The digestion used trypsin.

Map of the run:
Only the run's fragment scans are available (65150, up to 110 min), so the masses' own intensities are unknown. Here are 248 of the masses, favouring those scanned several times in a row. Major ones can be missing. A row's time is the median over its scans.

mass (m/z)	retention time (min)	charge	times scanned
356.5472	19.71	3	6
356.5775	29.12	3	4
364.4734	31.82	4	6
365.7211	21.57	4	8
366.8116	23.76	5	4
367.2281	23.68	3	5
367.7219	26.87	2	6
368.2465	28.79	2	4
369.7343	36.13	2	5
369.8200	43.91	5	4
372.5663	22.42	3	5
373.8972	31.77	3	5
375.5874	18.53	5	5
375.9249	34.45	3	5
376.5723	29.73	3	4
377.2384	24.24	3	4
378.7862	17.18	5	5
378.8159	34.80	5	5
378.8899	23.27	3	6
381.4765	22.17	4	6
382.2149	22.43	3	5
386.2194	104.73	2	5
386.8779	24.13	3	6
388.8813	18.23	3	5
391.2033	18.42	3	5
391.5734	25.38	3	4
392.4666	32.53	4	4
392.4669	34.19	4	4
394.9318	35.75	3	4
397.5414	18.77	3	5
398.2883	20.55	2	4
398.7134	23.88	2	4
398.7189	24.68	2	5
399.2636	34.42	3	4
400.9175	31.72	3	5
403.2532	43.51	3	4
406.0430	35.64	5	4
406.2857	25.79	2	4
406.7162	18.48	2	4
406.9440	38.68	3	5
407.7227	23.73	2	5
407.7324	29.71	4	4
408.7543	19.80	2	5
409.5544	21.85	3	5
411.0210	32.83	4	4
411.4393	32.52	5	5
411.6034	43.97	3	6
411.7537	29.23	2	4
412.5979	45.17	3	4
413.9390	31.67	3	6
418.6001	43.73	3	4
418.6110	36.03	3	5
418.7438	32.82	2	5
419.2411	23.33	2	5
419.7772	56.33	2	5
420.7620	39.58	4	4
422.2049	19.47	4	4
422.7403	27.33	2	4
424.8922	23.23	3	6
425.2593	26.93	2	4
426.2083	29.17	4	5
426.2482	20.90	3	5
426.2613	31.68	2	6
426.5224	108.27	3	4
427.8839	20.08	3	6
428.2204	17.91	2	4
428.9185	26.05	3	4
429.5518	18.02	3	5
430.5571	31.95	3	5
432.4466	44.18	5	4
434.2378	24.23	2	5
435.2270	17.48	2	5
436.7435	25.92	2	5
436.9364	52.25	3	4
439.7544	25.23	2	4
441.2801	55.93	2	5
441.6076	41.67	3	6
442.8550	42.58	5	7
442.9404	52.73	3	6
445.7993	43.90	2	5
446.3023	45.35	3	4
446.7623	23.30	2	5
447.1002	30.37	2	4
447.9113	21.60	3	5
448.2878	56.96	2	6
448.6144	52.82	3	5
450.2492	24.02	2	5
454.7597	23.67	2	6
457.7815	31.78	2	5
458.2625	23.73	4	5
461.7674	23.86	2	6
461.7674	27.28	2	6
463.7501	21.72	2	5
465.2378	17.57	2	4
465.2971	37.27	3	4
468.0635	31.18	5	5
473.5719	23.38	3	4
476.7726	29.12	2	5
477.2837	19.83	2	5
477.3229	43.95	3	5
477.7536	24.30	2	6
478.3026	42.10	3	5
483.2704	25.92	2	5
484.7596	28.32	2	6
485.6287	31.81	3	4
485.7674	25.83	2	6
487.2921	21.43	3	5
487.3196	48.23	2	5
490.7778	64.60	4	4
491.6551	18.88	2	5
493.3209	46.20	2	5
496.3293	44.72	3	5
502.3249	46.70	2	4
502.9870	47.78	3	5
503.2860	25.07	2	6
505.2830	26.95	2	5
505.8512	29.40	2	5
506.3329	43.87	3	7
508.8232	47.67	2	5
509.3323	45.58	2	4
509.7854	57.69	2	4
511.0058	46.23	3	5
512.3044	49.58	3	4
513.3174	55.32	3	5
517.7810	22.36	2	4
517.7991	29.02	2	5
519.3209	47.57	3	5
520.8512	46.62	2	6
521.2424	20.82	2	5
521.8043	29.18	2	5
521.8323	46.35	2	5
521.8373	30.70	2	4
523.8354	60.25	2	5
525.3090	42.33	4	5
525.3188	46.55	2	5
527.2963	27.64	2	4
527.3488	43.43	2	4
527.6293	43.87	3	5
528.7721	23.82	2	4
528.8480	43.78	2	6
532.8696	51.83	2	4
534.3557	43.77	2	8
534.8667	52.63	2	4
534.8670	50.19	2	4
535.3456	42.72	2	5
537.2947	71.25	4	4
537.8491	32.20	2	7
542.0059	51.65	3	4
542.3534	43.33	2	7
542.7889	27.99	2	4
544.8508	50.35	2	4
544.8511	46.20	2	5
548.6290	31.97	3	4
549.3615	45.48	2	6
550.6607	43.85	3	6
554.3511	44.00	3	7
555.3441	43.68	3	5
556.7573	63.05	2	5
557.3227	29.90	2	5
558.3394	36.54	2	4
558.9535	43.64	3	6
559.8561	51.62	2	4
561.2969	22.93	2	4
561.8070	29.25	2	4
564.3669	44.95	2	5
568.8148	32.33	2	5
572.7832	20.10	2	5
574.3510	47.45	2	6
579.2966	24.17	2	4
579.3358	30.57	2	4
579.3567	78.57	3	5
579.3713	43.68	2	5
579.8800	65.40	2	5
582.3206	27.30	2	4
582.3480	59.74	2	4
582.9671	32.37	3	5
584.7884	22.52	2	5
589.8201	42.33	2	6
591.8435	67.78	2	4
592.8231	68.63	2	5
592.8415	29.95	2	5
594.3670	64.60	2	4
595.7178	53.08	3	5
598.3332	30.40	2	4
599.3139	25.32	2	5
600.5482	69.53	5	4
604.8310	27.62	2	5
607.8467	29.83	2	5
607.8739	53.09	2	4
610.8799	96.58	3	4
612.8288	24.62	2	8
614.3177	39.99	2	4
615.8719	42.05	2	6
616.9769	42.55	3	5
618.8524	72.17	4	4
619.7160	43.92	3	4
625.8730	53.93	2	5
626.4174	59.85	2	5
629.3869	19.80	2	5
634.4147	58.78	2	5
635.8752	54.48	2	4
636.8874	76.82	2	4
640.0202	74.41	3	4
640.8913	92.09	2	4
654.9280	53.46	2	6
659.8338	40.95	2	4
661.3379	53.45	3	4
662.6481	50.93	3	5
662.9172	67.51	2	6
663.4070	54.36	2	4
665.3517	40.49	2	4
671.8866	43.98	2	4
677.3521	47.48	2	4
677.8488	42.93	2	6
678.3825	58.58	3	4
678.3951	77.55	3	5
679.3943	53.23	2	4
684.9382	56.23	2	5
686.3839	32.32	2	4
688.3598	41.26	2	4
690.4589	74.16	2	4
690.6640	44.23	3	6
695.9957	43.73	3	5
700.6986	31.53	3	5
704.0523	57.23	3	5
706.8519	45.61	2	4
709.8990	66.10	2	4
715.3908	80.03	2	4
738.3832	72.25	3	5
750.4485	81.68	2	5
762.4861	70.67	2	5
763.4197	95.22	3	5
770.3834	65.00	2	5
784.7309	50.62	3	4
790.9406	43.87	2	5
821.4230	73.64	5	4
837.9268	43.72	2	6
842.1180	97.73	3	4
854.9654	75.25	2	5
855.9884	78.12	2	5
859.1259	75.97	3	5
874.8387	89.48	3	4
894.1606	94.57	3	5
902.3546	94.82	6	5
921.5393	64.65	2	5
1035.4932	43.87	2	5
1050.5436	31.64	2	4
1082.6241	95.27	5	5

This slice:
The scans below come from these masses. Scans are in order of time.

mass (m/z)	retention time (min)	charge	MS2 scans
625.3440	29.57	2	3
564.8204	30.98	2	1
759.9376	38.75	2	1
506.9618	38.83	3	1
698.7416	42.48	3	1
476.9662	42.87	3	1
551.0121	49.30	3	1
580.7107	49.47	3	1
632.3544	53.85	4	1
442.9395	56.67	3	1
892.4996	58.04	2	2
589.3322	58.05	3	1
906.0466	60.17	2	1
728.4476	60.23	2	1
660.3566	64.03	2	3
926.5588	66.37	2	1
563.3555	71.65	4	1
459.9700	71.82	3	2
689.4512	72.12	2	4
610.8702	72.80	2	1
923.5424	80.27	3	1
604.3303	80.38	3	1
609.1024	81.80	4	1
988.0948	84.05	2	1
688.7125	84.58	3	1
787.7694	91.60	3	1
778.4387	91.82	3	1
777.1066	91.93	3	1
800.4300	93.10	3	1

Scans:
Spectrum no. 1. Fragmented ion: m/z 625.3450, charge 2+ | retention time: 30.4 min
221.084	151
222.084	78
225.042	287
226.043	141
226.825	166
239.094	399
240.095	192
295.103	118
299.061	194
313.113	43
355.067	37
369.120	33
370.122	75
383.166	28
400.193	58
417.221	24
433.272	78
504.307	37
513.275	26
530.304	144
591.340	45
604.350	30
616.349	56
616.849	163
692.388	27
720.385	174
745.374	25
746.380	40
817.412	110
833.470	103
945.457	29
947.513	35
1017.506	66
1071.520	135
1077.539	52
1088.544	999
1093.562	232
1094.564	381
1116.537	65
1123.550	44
Fragment matches: 400.19 -> y3-NH3; 417.22 -> y3; 433.27 -> b1; 504.31 -> b2; 513.28 -> y4-NH3; 530.30 -> y4; 591.34 -> b3; 692.39 -> a4; 720.39 -> b4; 746.38 -> y6; 817.41 -> y7; 833.47 -> b5; 947.51 -> b6
Sequence: [+304.2071]-QASELNQR (99%)

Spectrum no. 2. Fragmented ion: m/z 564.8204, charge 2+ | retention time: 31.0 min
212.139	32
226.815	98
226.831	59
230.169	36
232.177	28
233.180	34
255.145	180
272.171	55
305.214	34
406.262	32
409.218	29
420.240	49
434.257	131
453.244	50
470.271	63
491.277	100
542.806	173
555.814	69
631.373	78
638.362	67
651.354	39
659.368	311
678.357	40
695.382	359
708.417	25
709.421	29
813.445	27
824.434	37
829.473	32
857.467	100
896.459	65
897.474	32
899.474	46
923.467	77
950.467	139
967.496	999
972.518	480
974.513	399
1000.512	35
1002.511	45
Fragment matches: 255.15 -> y2-NH3; 272.17 -> y2; 305.21 -> tag ion; 406.26 -> a1; 434.26 -> b1; 453.24 -> y4-NH3; 470.27 -> y4; 491.28 -> b2; 555.81 -> prec-H2O^2+; 631.37 -> a4; 638.36 -> y6; 659.37 -> b4; 678.36 -> y7-NH3; 695.38 -> y7; 829.47 -> a6; 857.47 -> b6
Sequence: [+304.2071]-EGPAPTPR (98%)

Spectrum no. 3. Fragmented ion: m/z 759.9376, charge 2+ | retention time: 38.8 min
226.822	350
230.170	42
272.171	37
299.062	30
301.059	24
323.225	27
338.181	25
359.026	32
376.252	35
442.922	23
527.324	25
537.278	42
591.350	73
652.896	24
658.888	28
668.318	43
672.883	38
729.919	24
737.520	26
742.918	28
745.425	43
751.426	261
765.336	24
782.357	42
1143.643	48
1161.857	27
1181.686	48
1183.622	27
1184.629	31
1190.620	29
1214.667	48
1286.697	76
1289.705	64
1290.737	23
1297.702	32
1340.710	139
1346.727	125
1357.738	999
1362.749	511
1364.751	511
Fragment matches: 338.18 -> y2; 527.32 -> b4^2+; 537.28 -> y4; 591.35 -> b5^2+; 668.32 -> y5; 672.88 -> b6^2+; 737.52 -> b1; 751.43 -> prec-NH3^2+; 765.34 -> y6-NH3; 782.36 -> y6; 1181.69 -> b5
Sequence: [+304.2071]-K[+304.2071]NMAQYR (99%)

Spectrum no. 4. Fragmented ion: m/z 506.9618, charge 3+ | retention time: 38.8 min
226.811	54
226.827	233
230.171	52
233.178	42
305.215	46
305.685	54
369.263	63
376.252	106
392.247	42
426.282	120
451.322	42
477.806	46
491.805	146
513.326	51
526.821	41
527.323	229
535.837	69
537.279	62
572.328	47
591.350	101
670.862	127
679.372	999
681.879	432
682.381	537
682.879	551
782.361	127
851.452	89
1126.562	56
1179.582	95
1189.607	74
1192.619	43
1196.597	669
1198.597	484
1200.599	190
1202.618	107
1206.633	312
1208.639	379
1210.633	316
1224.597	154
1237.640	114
Same neutral mass as scan 3, at another charge and at about the same time. Shared peaks include that scan's b4^2+, b5^2+, y4 and y6.
Fragment matches: 305.22 -> tag ion; 369.26 -> b1^2+; 426.28 -> b2^2+; 491.81 -> b3^2+; 527.32 -> b4^2+; 537.28 -> y4; 591.35 -> b5^2+; 782.36 -> y6
Sequence: [+304.2071]-K[+304.2071]NMAQYR (90%)

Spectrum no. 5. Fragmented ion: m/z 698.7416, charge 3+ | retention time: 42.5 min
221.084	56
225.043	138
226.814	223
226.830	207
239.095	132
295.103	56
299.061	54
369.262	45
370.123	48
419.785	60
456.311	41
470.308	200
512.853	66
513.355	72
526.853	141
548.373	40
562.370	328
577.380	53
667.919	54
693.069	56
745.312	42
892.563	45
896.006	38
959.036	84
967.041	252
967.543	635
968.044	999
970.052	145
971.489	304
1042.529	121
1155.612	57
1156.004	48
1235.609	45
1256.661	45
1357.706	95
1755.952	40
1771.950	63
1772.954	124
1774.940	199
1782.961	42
Fragment matches: 369.26 -> b1^2+; 419.79 -> b2^2+; 470.31 -> b3^2+; 526.85 -> b4^2+; 562.37 -> b5^2+; 667.92 -> b7^2+; 693.07 -> prec-NH3^3+; 971.49 -> y9; 1042.53 -> y10; 1155.61 -> y11; 1256.66 -> y12; 1357.71 -> y13
Sequence: [+304.2071]-K[+304.2071]TTLAPNTQTASPR (90%)

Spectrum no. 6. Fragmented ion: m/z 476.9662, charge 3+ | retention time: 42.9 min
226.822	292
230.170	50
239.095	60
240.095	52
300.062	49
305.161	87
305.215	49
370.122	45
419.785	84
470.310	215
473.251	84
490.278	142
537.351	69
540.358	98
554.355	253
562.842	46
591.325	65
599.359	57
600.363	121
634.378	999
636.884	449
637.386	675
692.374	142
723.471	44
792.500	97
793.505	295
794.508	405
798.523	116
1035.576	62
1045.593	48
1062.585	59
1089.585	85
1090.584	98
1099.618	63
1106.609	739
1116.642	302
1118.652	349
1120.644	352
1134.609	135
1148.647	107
Fragment matches: 305.16 -> y2-NH3; 305.22 -> tag ion; 419.79 -> b2^2+; 470.31 -> b3^2+; 473.25 -> y4-NH3; 490.28 -> y4; 554.36 -> b5^2+; 591.33 -> y5; 692.37 -> y6
Sequence: [+304.2071]-K[+304.2071]TTPAFR (90%)

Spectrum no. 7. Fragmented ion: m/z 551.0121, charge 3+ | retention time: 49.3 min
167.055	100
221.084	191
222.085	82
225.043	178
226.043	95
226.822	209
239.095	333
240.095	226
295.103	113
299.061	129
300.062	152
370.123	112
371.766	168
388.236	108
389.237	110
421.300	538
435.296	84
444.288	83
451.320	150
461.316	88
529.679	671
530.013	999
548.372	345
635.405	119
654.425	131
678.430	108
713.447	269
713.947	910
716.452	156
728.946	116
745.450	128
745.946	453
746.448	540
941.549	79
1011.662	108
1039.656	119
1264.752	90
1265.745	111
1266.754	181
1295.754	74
Fragment matches: 435.30 -> b5^2+; 451.32 -> y1; 461.32 -> b1; 529.68 -> prec-CH4SO^3+; 530.01 -> prec-CH4SO^3+ M+1; 548.37 -> y2; 635.41 -> y3; 654.43 -> b3-NH3; 1039.66 -> b7-CH4SO
Sequence: [+304.2071]-RPLVVM[+15.9949]SPK[+304.2071] (90%)

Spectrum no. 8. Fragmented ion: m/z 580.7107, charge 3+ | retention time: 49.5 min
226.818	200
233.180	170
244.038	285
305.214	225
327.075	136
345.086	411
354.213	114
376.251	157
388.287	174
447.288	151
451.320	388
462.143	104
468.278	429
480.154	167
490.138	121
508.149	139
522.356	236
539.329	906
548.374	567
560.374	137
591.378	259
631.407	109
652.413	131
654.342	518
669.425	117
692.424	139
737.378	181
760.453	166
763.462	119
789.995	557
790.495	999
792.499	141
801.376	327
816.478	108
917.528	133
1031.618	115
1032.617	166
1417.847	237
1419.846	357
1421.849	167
Fragment matches: 305.21 -> tag ion; 376.25 -> b1; 447.29 -> b2; 451.32 -> y1; 548.37 -> y2; 560.37 -> b3; 631.41 -> b4; 760.45 -> b5
Sequence: [+304.2071]-AALAEK[+304.2071]PK[+304.2071] (99%)

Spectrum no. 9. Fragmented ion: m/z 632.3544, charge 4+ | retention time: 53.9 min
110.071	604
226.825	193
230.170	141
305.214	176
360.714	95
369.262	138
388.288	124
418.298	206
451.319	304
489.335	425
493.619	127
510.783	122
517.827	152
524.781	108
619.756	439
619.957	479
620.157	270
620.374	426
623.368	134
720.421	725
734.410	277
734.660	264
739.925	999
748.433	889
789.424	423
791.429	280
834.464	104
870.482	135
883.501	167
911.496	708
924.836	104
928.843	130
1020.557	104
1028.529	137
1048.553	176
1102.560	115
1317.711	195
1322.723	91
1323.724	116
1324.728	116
Fragment matches: 110.07 -> imm. H; 305.21 -> tag ion; 360.71 -> y4^2+; 418.30 -> b1; 451.32 -> y1; 489.34 -> b2; 493.62 -> y8^3+; 524.78 -> b6^2+; 620.37 -> b3; 623.37 -> y3; 720.42 -> y4; 739.93 -> y8^2+; 748.43 -> b4; 834.46 -> y5; 883.50 -> a5; 911.50 -> b5; 1020.56 -> a6; 1048.55 -> b6
Sequence: [+304.2071]-LAMQYHPDK[+304.2071]NPGDK[+304.2071] (99%)

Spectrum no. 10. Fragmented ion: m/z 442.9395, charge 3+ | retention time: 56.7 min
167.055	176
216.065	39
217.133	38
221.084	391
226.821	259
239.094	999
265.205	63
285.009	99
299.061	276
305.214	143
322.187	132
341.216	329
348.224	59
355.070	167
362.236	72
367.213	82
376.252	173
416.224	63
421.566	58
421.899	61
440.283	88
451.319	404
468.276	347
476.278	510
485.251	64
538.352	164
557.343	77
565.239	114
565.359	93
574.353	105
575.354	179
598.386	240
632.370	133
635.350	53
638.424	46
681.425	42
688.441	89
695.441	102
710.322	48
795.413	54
Fragment matches: 305.21 -> tag ion; 348.22 -> y3^2+; 362.24 -> b1; 451.32 -> y1; 476.28 -> b2; 557.34 -> b3-H2O; 575.35 -> b3; 598.39 -> y2; 632.37 -> b4; 695.44 -> y3
Sequence: [+304.2071]-GNVGPFK[+304.2071] (99%)

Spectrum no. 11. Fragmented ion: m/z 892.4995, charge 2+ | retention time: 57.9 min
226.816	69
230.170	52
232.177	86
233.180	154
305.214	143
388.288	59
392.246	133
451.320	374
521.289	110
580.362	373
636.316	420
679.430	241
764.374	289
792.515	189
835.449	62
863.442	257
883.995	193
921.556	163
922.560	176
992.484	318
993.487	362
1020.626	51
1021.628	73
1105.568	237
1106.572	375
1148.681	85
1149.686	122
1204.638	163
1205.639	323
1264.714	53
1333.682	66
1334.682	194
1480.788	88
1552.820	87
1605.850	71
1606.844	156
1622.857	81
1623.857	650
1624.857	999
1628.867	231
Fragment matches: 305.21 -> tag ion; 392.25 -> b1; 451.32 -> y1; 521.29 -> b2; 580.36 -> y2; 636.32 -> b3; 679.43 -> y3; 764.37 -> b4; 792.52 -> y4; 835.45 -> a5; 863.44 -> b5; 884.00 -> prec-NH3^2+; 921.56 -> y5; 922.56 -> y5 M+1; 992.48 -> b6; 993.49 -> b6 M+1; 1020.63 -> y6; 1105.57 -> b7; 1148.68 -> y7; 1204.64 -> b8; 1333.68 -> b9
Sequence: [+304.2071]-SEDQVELVEK[+304.2071] (99%)

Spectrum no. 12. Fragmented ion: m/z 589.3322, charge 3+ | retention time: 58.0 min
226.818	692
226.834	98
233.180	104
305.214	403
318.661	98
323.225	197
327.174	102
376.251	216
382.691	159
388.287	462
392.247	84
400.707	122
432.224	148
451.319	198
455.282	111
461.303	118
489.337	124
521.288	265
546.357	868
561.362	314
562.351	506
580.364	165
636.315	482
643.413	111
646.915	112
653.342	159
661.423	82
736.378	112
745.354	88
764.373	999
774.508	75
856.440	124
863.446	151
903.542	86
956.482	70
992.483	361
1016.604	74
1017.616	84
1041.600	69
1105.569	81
Compared with scan 11, this peptide measures about 18.01 Da lighter. Shared peaks include that scan's b1, b2, b3, b4, b5, b6, b7 and y1. Moved by the same mass: that scan's y2 to 562.35, y3 to 661.42, y4 to 774.51, y5 to 903.54.
Fragment matches: 305.21 -> tag ion; 392.25 -> b1; 451.32 -> y1; 521.29 -> b2; 562.35 -> y2; 636.32 -> b3; 643.41 -> y3-H2O; 661.42 -> y3; 736.38 -> a4; 764.37 -> b4; 774.51 -> y4; 863.45 -> b5; 903.54 -> y5; 992.48 -> b6; 1105.57 -> b7
Sequence: [+304.2071]-SEDQVELVE[-18.0106]K[+304.2071] (85%)

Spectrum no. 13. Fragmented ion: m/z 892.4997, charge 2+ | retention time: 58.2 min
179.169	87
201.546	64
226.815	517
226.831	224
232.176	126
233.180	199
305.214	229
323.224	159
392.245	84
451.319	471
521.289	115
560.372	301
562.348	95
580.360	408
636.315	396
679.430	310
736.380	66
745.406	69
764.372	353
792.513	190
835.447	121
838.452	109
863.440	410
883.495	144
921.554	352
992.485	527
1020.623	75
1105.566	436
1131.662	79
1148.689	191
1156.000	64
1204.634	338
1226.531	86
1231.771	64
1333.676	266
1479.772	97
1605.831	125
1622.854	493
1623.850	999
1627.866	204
The same precursor as scan 11 and at about the same time. The peaks in common include that scan's b9, y1, y2, y3, y4, y5, y6 and y7.
Fragment matches: 305.21 -> tag ion; 392.25 -> b1; 451.32 -> y1; 521.29 -> b2; 562.35 -> y2-H2O; 580.36 -> y2; 636.32 -> b3; 679.43 -> y3; 736.38 -> a4; 764.37 -> b4; 792.51 -> y4; 835.45 -> a5; 863.44 -> b5; 883.50 -> prec-H2O^2+; 921.55 -> y5; 992.49 -> b6; 1020.62 -> y6; 1105.57 -> b7; 1131.66 -> y7-NH3; 1148.69 -> y7; 1204.63 -> b8; 1333.68 -> b9
Sequence: [+304.2071]-SEDQVELVEK[+304.2071] (99%)

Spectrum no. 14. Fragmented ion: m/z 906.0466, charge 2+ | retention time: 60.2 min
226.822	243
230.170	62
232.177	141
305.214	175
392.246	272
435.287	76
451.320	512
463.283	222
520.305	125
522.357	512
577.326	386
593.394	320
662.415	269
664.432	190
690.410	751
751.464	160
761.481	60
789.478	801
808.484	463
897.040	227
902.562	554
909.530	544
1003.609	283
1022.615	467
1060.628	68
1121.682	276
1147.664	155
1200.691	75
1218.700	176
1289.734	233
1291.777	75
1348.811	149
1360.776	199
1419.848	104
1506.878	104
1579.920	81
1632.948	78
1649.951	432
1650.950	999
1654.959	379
Fragment matches: 305.21 -> tag ion; 392.25 -> b1; 435.29 -> a2; 451.32 -> y1; 463.28 -> b2; 520.31 -> b3; 522.36 -> y2; 577.33 -> b4; 593.39 -> y3; 662.42 -> a5; 664.43 -> y4; 690.41 -> b5; 751.46 -> y5; 761.48 -> a6; 789.48 -> b6; 808.48 -> y6; 897.04 -> prec-H2O^2+; 902.56 -> b7; 909.53 -> y7; 1003.61 -> b8; 1022.62 -> y8; 1060.63 -> b9; 1121.68 -> y9; 1147.66 -> b10; 1200.69 -> b11-H2O; 1218.70 -> b11; 1289.73 -> b12; 1348.81 -> y12; 1360.78 -> b13; 1419.85 -> y13
Sequence: [+304.2071]-SAGGIVLTGSAAAK[+304.2071] (99%)

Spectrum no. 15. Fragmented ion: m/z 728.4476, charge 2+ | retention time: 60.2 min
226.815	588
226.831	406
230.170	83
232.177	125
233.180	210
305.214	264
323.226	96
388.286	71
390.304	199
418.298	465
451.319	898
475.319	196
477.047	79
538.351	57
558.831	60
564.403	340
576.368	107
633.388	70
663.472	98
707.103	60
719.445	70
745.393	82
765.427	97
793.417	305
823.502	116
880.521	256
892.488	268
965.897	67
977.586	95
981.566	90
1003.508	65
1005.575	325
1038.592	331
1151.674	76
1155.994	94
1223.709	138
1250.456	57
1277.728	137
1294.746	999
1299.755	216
Fragment matches: 305.21 -> tag ion; 390.30 -> a1; 418.30 -> b1; 451.32 -> y1; 475.32 -> b2; 564.40 -> y2; 576.37 -> b3; 633.39 -> b4; 663.47 -> y3; 719.45 -> prec-H2O^2+; 765.43 -> a5; 793.42 -> b5; 823.50 -> y4; 880.52 -> y5; 892.49 -> b6; 981.57 -> y6; 1005.58 -> b7; 1038.59 -> y7
Sequence: [+304.2071]-IGTGC[+57.0215]VIK[+304.2071] (99%)

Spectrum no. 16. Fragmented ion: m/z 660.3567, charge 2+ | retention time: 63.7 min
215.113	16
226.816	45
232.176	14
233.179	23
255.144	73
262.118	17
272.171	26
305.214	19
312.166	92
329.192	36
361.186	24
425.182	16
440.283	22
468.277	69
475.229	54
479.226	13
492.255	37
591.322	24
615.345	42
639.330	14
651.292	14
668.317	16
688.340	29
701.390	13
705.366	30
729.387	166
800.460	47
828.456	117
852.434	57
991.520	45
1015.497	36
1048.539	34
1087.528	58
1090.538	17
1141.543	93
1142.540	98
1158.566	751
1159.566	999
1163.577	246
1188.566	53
Fragment matches: 255.14 -> y2-NH3; 272.17 -> y2; 305.21 -> tag ion; 312.17 -> y3-NH3; 329.19 -> y3; 361.19 -> int(FNV); 440.28 -> a1; 468.28 -> b1; 475.23 -> y4-NH3; 492.26 -> y4; 591.32 -> y5; 615.35 -> b2; 688.34 -> y6-NH3; 701.39 -> a3; 705.37 -> y6; 729.39 -> b3; 800.46 -> a4; 828.46 -> b4; 852.43 -> y7; 991.52 -> b5; 1048.54 -> b6
Sequence: [+304.2071]-YFNVYGPR (99%)

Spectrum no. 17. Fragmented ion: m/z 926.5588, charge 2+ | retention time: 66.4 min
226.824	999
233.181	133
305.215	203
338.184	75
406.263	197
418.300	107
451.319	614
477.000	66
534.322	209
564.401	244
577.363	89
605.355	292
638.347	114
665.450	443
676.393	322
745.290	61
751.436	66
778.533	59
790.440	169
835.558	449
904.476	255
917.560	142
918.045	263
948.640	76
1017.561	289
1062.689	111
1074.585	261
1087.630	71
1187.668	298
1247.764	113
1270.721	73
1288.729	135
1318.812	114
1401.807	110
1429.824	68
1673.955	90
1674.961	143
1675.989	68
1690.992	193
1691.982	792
Fragment matches: 305.22 -> tag ion; 406.26 -> b1; 451.32 -> y1; 534.32 -> b2; 564.40 -> y2; 577.36 -> a3; 605.36 -> b3; 665.45 -> y3; 676.39 -> b4; 778.53 -> y4; 790.44 -> b5; 835.56 -> y5; 904.48 -> b6; 917.56 -> prec-H2O^2+; 918.05 -> prec-NH3^2+; 948.64 -> y6; 1017.56 -> b7; 1062.69 -> y7; 1074.59 -> b8; 1187.67 -> b9; 1247.76 -> y9; 1270.72 -> b10-H2O; 1288.73 -> b10; 1318.81 -> y10; 1401.81 -> b11; 1429.82 -> y11-NH3
Sequence: [+304.2071]-TQAANNLGITIK[+304.2071] (99%)

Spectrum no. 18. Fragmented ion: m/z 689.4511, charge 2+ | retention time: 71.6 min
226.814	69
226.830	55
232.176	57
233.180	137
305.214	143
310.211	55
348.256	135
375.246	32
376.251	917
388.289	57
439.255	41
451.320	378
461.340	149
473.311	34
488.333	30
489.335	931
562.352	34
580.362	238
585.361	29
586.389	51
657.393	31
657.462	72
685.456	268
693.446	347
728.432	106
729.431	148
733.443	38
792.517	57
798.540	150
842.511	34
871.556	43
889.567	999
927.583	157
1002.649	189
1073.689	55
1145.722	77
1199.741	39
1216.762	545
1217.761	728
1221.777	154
Fragment matches: 305.21 -> tag ion; 310.21 -> int(LPV); 348.26 -> a1; 376.25 -> b1; 439.26 -> int(PVLE); 451.32 -> y1; 461.34 -> a2; 489.34 -> b2; 562.35 -> y2-H2O; 580.36 -> y2; 586.39 -> b3; 657.46 -> a4; 685.46 -> b4; 693.45 -> y3; 792.52 -> y4; 798.54 -> b5; 871.56 -> y5-H2O; 889.57 -> y5; 927.58 -> b6; 1002.65 -> y6
Sequence: [+304.2071]-ALPVLEK[+304.2071] (99%)

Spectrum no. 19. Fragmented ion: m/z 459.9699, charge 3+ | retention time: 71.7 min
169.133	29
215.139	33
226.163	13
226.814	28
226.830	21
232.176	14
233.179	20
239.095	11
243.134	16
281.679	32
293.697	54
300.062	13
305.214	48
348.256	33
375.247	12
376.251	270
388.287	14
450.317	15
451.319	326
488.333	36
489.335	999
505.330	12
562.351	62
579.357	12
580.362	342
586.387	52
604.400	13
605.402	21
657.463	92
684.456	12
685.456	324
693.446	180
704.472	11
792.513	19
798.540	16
The same neutral mass as scan 18, at another charge and at about the same time. Shared peaks include that scan's b2, b3, b4, b5, y1, y2, y3 and y4.
Fragment matches: 215.14 -> int(LE-CO); 226.16 -> y1^2+; 243.13 -> int(LE); 281.68 -> y2-H2O^2+; 305.21 -> tag ion; 348.26 -> a1; 376.25 -> b1; 451.32 -> y1; 489.34 -> b2; 562.35 -> y2-H2O; 580.36 -> y2; 586.39 -> b3; 657.46 -> a4; 685.46 -> b4; 693.45 -> y3; 792.51 -> y4; 798.54 -> b5
Sequence: [+304.2071]-ALPVLEK[+304.2071] (99%)

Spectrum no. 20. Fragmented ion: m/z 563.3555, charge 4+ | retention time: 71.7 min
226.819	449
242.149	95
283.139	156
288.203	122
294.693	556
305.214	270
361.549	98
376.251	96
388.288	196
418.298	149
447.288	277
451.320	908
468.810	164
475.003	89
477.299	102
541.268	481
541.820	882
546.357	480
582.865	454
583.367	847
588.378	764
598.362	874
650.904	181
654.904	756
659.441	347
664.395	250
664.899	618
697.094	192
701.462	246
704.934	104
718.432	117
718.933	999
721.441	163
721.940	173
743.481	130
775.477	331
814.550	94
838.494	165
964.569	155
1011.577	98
Fragment matches: 242.15 -> int(IQ); 294.69 -> y2^2+; 305.21 -> tag ion; 451.32 -> y1; 477.30 -> b3^2+; 541.82 -> b4^2+; 588.38 -> y2; 598.36 -> b5^2+; 654.90 -> b6^2+; 701.46 -> y3; 718.93 -> b7^2+; 775.48 -> b8^2+; 814.55 -> y4
Sequence: [+304.2071]-SEK[+304.2071]EIIQILHK[+304.2071] (99%)

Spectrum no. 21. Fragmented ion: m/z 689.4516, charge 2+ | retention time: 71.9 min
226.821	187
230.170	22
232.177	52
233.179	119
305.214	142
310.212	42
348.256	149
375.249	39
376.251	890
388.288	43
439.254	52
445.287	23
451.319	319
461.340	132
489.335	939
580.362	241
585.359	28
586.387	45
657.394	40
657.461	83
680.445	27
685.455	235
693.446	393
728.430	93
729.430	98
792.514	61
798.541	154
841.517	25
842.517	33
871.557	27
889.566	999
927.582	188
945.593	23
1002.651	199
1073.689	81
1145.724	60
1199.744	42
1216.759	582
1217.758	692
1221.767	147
Same neutral mass as scan 19, at another charge and at about the same time. Shared peaks include scan 19's b2, b3, b4, b5, y1, y2, y3 and y4.
Fragment matches: 305.21 -> tag ion; 310.21 -> int(LPV); 348.26 -> a1; 376.25 -> b1; 439.25 -> int(PVLE); 445.29 -> y5^2+; 451.32 -> y1; 461.34 -> a2; 489.34 -> b2; 580.36 -> y2; 586.39 -> b3; 657.46 -> a4; 680.45 -> prec-H2O^2+; 685.46 -> b4; 693.45 -> y3; 792.51 -> y4; 798.54 -> b5; 871.56 -> y5-H2O; 889.57 -> y5; 927.58 -> b6; 1002.65 -> y6
Sequence: [+304.2071]-ALPVLEK[+304.2071] (99%)

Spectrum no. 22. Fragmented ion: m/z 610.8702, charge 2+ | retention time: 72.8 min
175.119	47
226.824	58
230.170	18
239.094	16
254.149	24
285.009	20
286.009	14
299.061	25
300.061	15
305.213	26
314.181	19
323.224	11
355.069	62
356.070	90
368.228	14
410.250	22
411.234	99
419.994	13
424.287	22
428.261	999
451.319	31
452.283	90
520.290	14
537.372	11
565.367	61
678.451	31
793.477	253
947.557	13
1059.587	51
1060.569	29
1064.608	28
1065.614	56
Fragment matches: 175.12 -> y1; 254.15 -> int(PGV); 305.21 -> tag ion; 314.18 -> y3-NH3; 410.25 -> y4-H2O; 411.23 -> y4-NH3; 424.29 -> a1; 428.26 -> y4; 452.28 -> b1; 537.37 -> a2; 565.37 -> b2; 678.45 -> b3; 793.48 -> b4; 947.56 -> b6
Sequence: [+304.2071]-FIIDPGVR (99%)

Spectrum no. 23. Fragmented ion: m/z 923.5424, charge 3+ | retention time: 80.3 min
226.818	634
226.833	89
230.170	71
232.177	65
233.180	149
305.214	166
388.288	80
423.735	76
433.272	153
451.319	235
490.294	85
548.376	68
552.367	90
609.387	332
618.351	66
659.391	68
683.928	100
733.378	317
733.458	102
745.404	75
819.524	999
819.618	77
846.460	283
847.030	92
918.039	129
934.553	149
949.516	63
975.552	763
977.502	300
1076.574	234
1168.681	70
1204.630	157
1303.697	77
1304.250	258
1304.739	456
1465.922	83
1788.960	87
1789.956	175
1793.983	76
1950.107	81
Fragment matches: 305.21 -> tag ion; 433.27 -> b1; 451.32 -> y1; 490.29 -> b2; 552.37 -> y2; 609.39 -> y3; 618.35 -> b3; 683.93 -> y7^2+; 733.38 -> b4; 733.46 -> y8^2+; 819.52 -> y5; 846.46 -> b5; 847.03 -> y10^2+; 918.04 -> b11^2+; 934.55 -> y6; 975.55 -> b12^2+; 977.50 -> b6; 1076.57 -> b7; 1168.68 -> y16^2+; 1204.63 -> b8; 1303.70 -> b9; 1465.92 -> y8; 1950.11 -> b12
Sequence: [+304.2071]-QGQDLMVQVVK[+304.2071]DPLGTK[+304.2071] (99%)

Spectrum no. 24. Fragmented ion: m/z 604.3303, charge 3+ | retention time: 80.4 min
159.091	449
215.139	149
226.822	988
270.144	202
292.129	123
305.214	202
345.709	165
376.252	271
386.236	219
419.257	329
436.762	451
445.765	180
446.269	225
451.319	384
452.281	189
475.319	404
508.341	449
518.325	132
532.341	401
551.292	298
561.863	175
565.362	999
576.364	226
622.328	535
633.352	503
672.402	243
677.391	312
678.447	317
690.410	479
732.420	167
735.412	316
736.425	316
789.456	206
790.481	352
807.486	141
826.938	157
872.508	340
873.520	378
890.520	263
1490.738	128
Fragment matches: 159.09 -> imm. W; 305.21 -> tag ion; 419.26 -> b1; 518.33 -> b2; 551.29 -> y5; 622.33 -> y6; 633.35 -> b3; 732.42 -> b4; 735.41 -> y7
Sequence: [+304.2071]-NVDVGTWIAGVGYR (99%)
Likely also present: [+304.2071]-NLASVTLELGGK[+304.2071], charge 3, m/z 604.04; its peaks: 451.32 -> y1; 508.34 -> y2; 532.34 -> b2; 565.36 -> y3; 678.45 -> y4; 690.41 -> b4; 807.49 -> y5; 890.52 -> b6

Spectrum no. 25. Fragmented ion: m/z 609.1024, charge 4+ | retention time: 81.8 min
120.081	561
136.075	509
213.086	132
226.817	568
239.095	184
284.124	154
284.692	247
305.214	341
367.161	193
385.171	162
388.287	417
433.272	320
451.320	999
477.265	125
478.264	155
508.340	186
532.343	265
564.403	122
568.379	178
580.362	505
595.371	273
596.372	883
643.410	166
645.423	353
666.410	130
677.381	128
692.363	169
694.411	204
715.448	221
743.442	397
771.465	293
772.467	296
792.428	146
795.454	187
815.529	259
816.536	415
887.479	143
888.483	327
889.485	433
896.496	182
Fragment matches: 120.08 -> imm. F; 136.08 -> imm. Y; 213.09 -> int(PD); 284.12 -> int(PDA); 305.21 -> tag ion; 385.17 -> int(PDAT); 451.32 -> y1; 478.26 -> b5^2+; 568.38 -> a2; 580.36 -> y2; 596.37 -> b2; 694.41 -> y3; 715.45 -> a3; 743.44 -> b3; 795.45 -> y4; 896.50 -> y5
Sequence: K[+304.2071]YFPDATILALTTNEK[+304.2071] (90%); else [+304.2071]-KYFPDATILALTTNEK[+304.2071] (5%)
The peaks do not settle the modification site.

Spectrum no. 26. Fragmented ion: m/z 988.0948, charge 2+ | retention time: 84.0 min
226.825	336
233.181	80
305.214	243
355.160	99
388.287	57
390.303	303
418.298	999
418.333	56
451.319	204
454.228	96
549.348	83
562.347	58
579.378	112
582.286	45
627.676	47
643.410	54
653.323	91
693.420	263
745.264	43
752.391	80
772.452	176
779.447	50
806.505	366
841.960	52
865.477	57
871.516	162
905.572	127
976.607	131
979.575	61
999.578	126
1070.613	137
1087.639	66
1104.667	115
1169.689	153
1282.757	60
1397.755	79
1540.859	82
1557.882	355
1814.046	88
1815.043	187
Fragment matches: 305.21 -> tag ion; 355.16 -> int(PQE); 390.30 -> a1; 418.30 -> b1; 451.32 -> y1; 454.23 -> int(PQEV); 562.35 -> y2-NH3; 579.38 -> y2; 582.29 -> int(PQEVQ); 643.41 -> b3; 653.32 -> int(PQEVQA); 693.42 -> y3; 772.45 -> b4; 779.45 -> y11^2+; 806.51 -> y4; 871.52 -> b5; 905.57 -> y5; 976.61 -> y6; 979.58 -> prec-NH3^2+; 999.58 -> b6; 1070.61 -> b7; 1087.64 -> y7-NH3; 1104.67 -> y7; 1169.69 -> b8; 1282.76 -> b9; 1540.86 -> y11-NH3; 1557.88 -> y11
Sequence: [+304.2071]-LPQEVQAVLNQK[+304.2071] (99%)

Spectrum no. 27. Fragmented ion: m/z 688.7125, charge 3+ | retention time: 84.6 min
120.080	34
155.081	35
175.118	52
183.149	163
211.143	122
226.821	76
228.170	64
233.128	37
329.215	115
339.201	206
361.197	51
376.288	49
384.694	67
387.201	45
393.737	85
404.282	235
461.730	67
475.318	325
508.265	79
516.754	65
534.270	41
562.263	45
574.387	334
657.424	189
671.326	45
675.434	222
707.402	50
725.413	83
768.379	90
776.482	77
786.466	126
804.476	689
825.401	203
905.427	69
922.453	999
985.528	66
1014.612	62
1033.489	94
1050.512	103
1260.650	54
Fragment matches: 120.08 -> imm. F; 155.08 -> int(PG); 175.12 -> y1; 183.15 -> int(PL-CO); 211.14 -> int(PL); 339.20 -> int(PLQ); 361.20 -> y2; 376.29 -> a1; 384.69 -> y5^2+; 404.28 -> b1; 461.73 -> y7^2+; 475.32 -> b2; 508.27 -> y3; 562.26 -> int(PGPYF); 574.39 -> b3; 657.42 -> b4-H2O; 671.33 -> y4; 675.43 -> b4; 768.38 -> y5; 776.48 -> a5; 786.47 -> b5-H2O; 804.48 -> b5; 825.40 -> y6; 905.43 -> y7-NH3; 922.45 -> y7; 1014.61 -> b7; 1033.49 -> y8-NH3; 1050.51 -> y8; 1260.65 -> y10
Sequence: [+304.2071]-VAVTEPLQPGPYFWR (99%)

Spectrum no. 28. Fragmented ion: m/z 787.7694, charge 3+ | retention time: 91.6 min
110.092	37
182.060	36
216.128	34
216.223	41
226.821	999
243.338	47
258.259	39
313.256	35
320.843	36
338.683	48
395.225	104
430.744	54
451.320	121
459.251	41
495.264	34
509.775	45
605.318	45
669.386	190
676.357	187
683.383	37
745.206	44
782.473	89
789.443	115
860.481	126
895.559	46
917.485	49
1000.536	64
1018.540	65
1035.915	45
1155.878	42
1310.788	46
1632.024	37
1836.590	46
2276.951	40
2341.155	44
Fragment matches: 451.32 -> y1; 459.25 -> b2-H2O; 605.32 -> b3; 669.39 -> y2; 676.36 -> b4; 782.47 -> y3; 789.44 -> b5; 860.48 -> b6; 895.56 -> y4; 917.49 -> b7; 1000.54 -> b8-H2O; 1018.54 -> b8
Sequence: [+304.2071]-DGQALAGTVDSFLLW[+31.9898]K[+304.2071] (90%)

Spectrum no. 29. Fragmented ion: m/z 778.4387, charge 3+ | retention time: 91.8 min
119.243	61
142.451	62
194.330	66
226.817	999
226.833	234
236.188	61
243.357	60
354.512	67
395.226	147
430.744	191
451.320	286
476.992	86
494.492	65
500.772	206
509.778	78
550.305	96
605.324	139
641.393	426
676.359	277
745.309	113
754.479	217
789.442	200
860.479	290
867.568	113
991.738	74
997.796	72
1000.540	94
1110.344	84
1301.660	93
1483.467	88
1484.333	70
Relative to scan 28, the neutral mass is about 27.99 Da lighter. The peaks in common include that scan's b3, b4, b5, b6 and y1. Shifted by that mass: scan 28's y2 to 641.39, y3 to 754.48, y4 to 867.57.
Fragment matches: 451.32 -> y1; 605.32 -> b3; 641.39 -> y2; 676.36 -> b4; 754.48 -> y3; 789.44 -> b5; 860.48 -> b6; 867.57 -> y4; 1000.54 -> b8-H2O; 1301.66 -> b11-H2O
Sequence: [+304.2071]-DGQALAGTVDSFLLW[+3.9949]K[+304.2071] (90%)

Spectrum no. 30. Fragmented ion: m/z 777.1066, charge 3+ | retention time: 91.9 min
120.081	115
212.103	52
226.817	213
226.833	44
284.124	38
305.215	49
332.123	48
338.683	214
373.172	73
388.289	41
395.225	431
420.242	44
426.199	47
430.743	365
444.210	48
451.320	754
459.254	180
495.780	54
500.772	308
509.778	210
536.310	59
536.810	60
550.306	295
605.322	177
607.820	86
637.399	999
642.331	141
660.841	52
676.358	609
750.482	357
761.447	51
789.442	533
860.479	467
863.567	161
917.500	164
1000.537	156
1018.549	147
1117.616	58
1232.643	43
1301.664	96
Against scan 29, the neutral mass is about 4.00 Da lighter. Recurring here: that scan's b3, b4, b5, b6 and y1. Moved by the same mass: that scan's y2 to 637.40, y3 to 750.48, y4 to 863.57.
Fragment matches: 120.08 -> imm. F; 305.22 -> tag ion; 373.17 -> int(GTVD); 420.24 -> b1; 451.32 -> y1; 459.25 -> b2-H2O; 605.32 -> b3; 637.40 -> y2; 676.36 -> b4; 750.48 -> y3; 761.45 -> a5; 789.44 -> b5; 860.48 -> b6; 863.57 -> y4; 917.50 -> b7; 1000.54 -> b8-H2O; 1018.55 -> b8; 1117.62 -> b9; 1232.64 -> b10; 1301.66 -> b11-H2O
Sequence: [+304.2071]-DGQALAGTVDSFLLWK[+304.2071] (99%)

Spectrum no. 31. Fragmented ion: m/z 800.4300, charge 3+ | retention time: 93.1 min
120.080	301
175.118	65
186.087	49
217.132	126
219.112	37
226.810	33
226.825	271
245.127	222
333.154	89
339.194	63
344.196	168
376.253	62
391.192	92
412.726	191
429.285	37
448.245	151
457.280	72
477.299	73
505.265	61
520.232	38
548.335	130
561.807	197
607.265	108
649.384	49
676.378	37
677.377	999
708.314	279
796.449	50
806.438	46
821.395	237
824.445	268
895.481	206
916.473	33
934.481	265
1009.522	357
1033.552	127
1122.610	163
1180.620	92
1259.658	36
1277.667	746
Fragment matches: 120.08 -> imm. F; 175.12 -> y1; 186.09 -> int(AN); 217.13 -> int(PF-CO); 219.11 -> int(FA); 245.13 -> int(PF); 333.15 -> int(FAN); 344.20 -> int(PFV); 376.25 -> b1; 391.19 -> y3; 457.28 -> int(LPFV); 477.30 -> b2; 520.23 -> y4; 548.34 -> b3; 607.27 -> y5; 649.38 -> a4; 677.38 -> b4; 708.31 -> y6; 796.45 -> a5; 806.44 -> b5-H2O; 821.40 -> y7; 824.45 -> b5; 895.48 -> b6; 916.47 -> y8-H2O; 934.48 -> y8; 1009.52 -> b7; 1033.55 -> y9; 1122.61 -> b8; 1180.62 -> y10; 1259.66 -> y11-H2O; 1277.67 -> y11
Sequence: [+304.2071]-ATAEFANLPFVLLTSESER (99%)

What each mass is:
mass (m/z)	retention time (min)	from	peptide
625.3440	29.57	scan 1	[+304.2071]-QASELNQR
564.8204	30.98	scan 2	[+304.2071]-EGPAPTPR
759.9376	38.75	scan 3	[+304.2071]-K[+304.2071]NMAQYR
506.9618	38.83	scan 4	[+304.2071]-K[+304.2071]NMAQYR
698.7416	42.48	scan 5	[+304.2071]-K[+304.2071]TTLAPNTQTASPR
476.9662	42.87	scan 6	[+304.2071]-K[+304.2071]TTPAFR
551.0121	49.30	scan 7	[+304.2071]-RPLVVM[+15.9949]SPK[+304.2071]
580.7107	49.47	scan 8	[+304.2071]-AALAEK[+304.2071]PK[+304.2071]
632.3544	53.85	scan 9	[+304.2071]-LAMQYHPDK[+304.2071]NPGDK[+304.2071]
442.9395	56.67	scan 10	[+304.2071]-GNVGPFK[+304.2071]
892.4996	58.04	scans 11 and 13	[+304.2071]-SEDQVELVEK[+304.2071]
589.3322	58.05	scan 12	[+304.2071]-SEDQVELVE[-18.0106]K[+304.2071]
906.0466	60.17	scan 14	[+304.2071]-SAGGIVLTGSAAAK[+304.2071]
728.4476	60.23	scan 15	[+304.2071]-IGTGC[+57.0215]VIK[+304.2071]
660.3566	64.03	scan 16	[+304.2071]-YFNVYGPR
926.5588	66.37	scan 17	[+304.2071]-TQAANNLGITIK[+304.2071]
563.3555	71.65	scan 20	[+304.2071]-SEK[+304.2071]EIIQILHK[+304.2071]
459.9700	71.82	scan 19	[+304.2071]-ALPVLEK[+304.2071]
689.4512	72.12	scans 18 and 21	[+304.2071]-ALPVLEK[+304.2071]
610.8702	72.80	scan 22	[+304.2071]-FIIDPGVR
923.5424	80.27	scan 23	[+304.2071]-QGQDLMVQVVK[+304.2071]DPLGTK[+304.2071]
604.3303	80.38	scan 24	[+304.2071]-NVDVGTWIAGVGYR
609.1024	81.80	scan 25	K[+304.2071]YFPDATILALTTNEK[+304.2071] (site uncertain)
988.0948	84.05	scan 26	[+304.2071]-LPQEVQAVLNQK[+304.2071]
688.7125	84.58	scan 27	[+304.2071]-VAVTEPLQPGPYFWR
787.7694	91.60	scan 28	[+304.2071]-DGQALAGTVDSFLLW[+31.9898]K[+304.2071]
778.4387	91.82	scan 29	[+304.2071]-DGQALAGTVDSFLLW[+3.9949]K[+304.2071]
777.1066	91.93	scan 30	[+304.2071]-DGQALAGTVDSFLLWK[+304.2071]
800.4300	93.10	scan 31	[+304.2071]-ATAEFANLPFVLLTSESER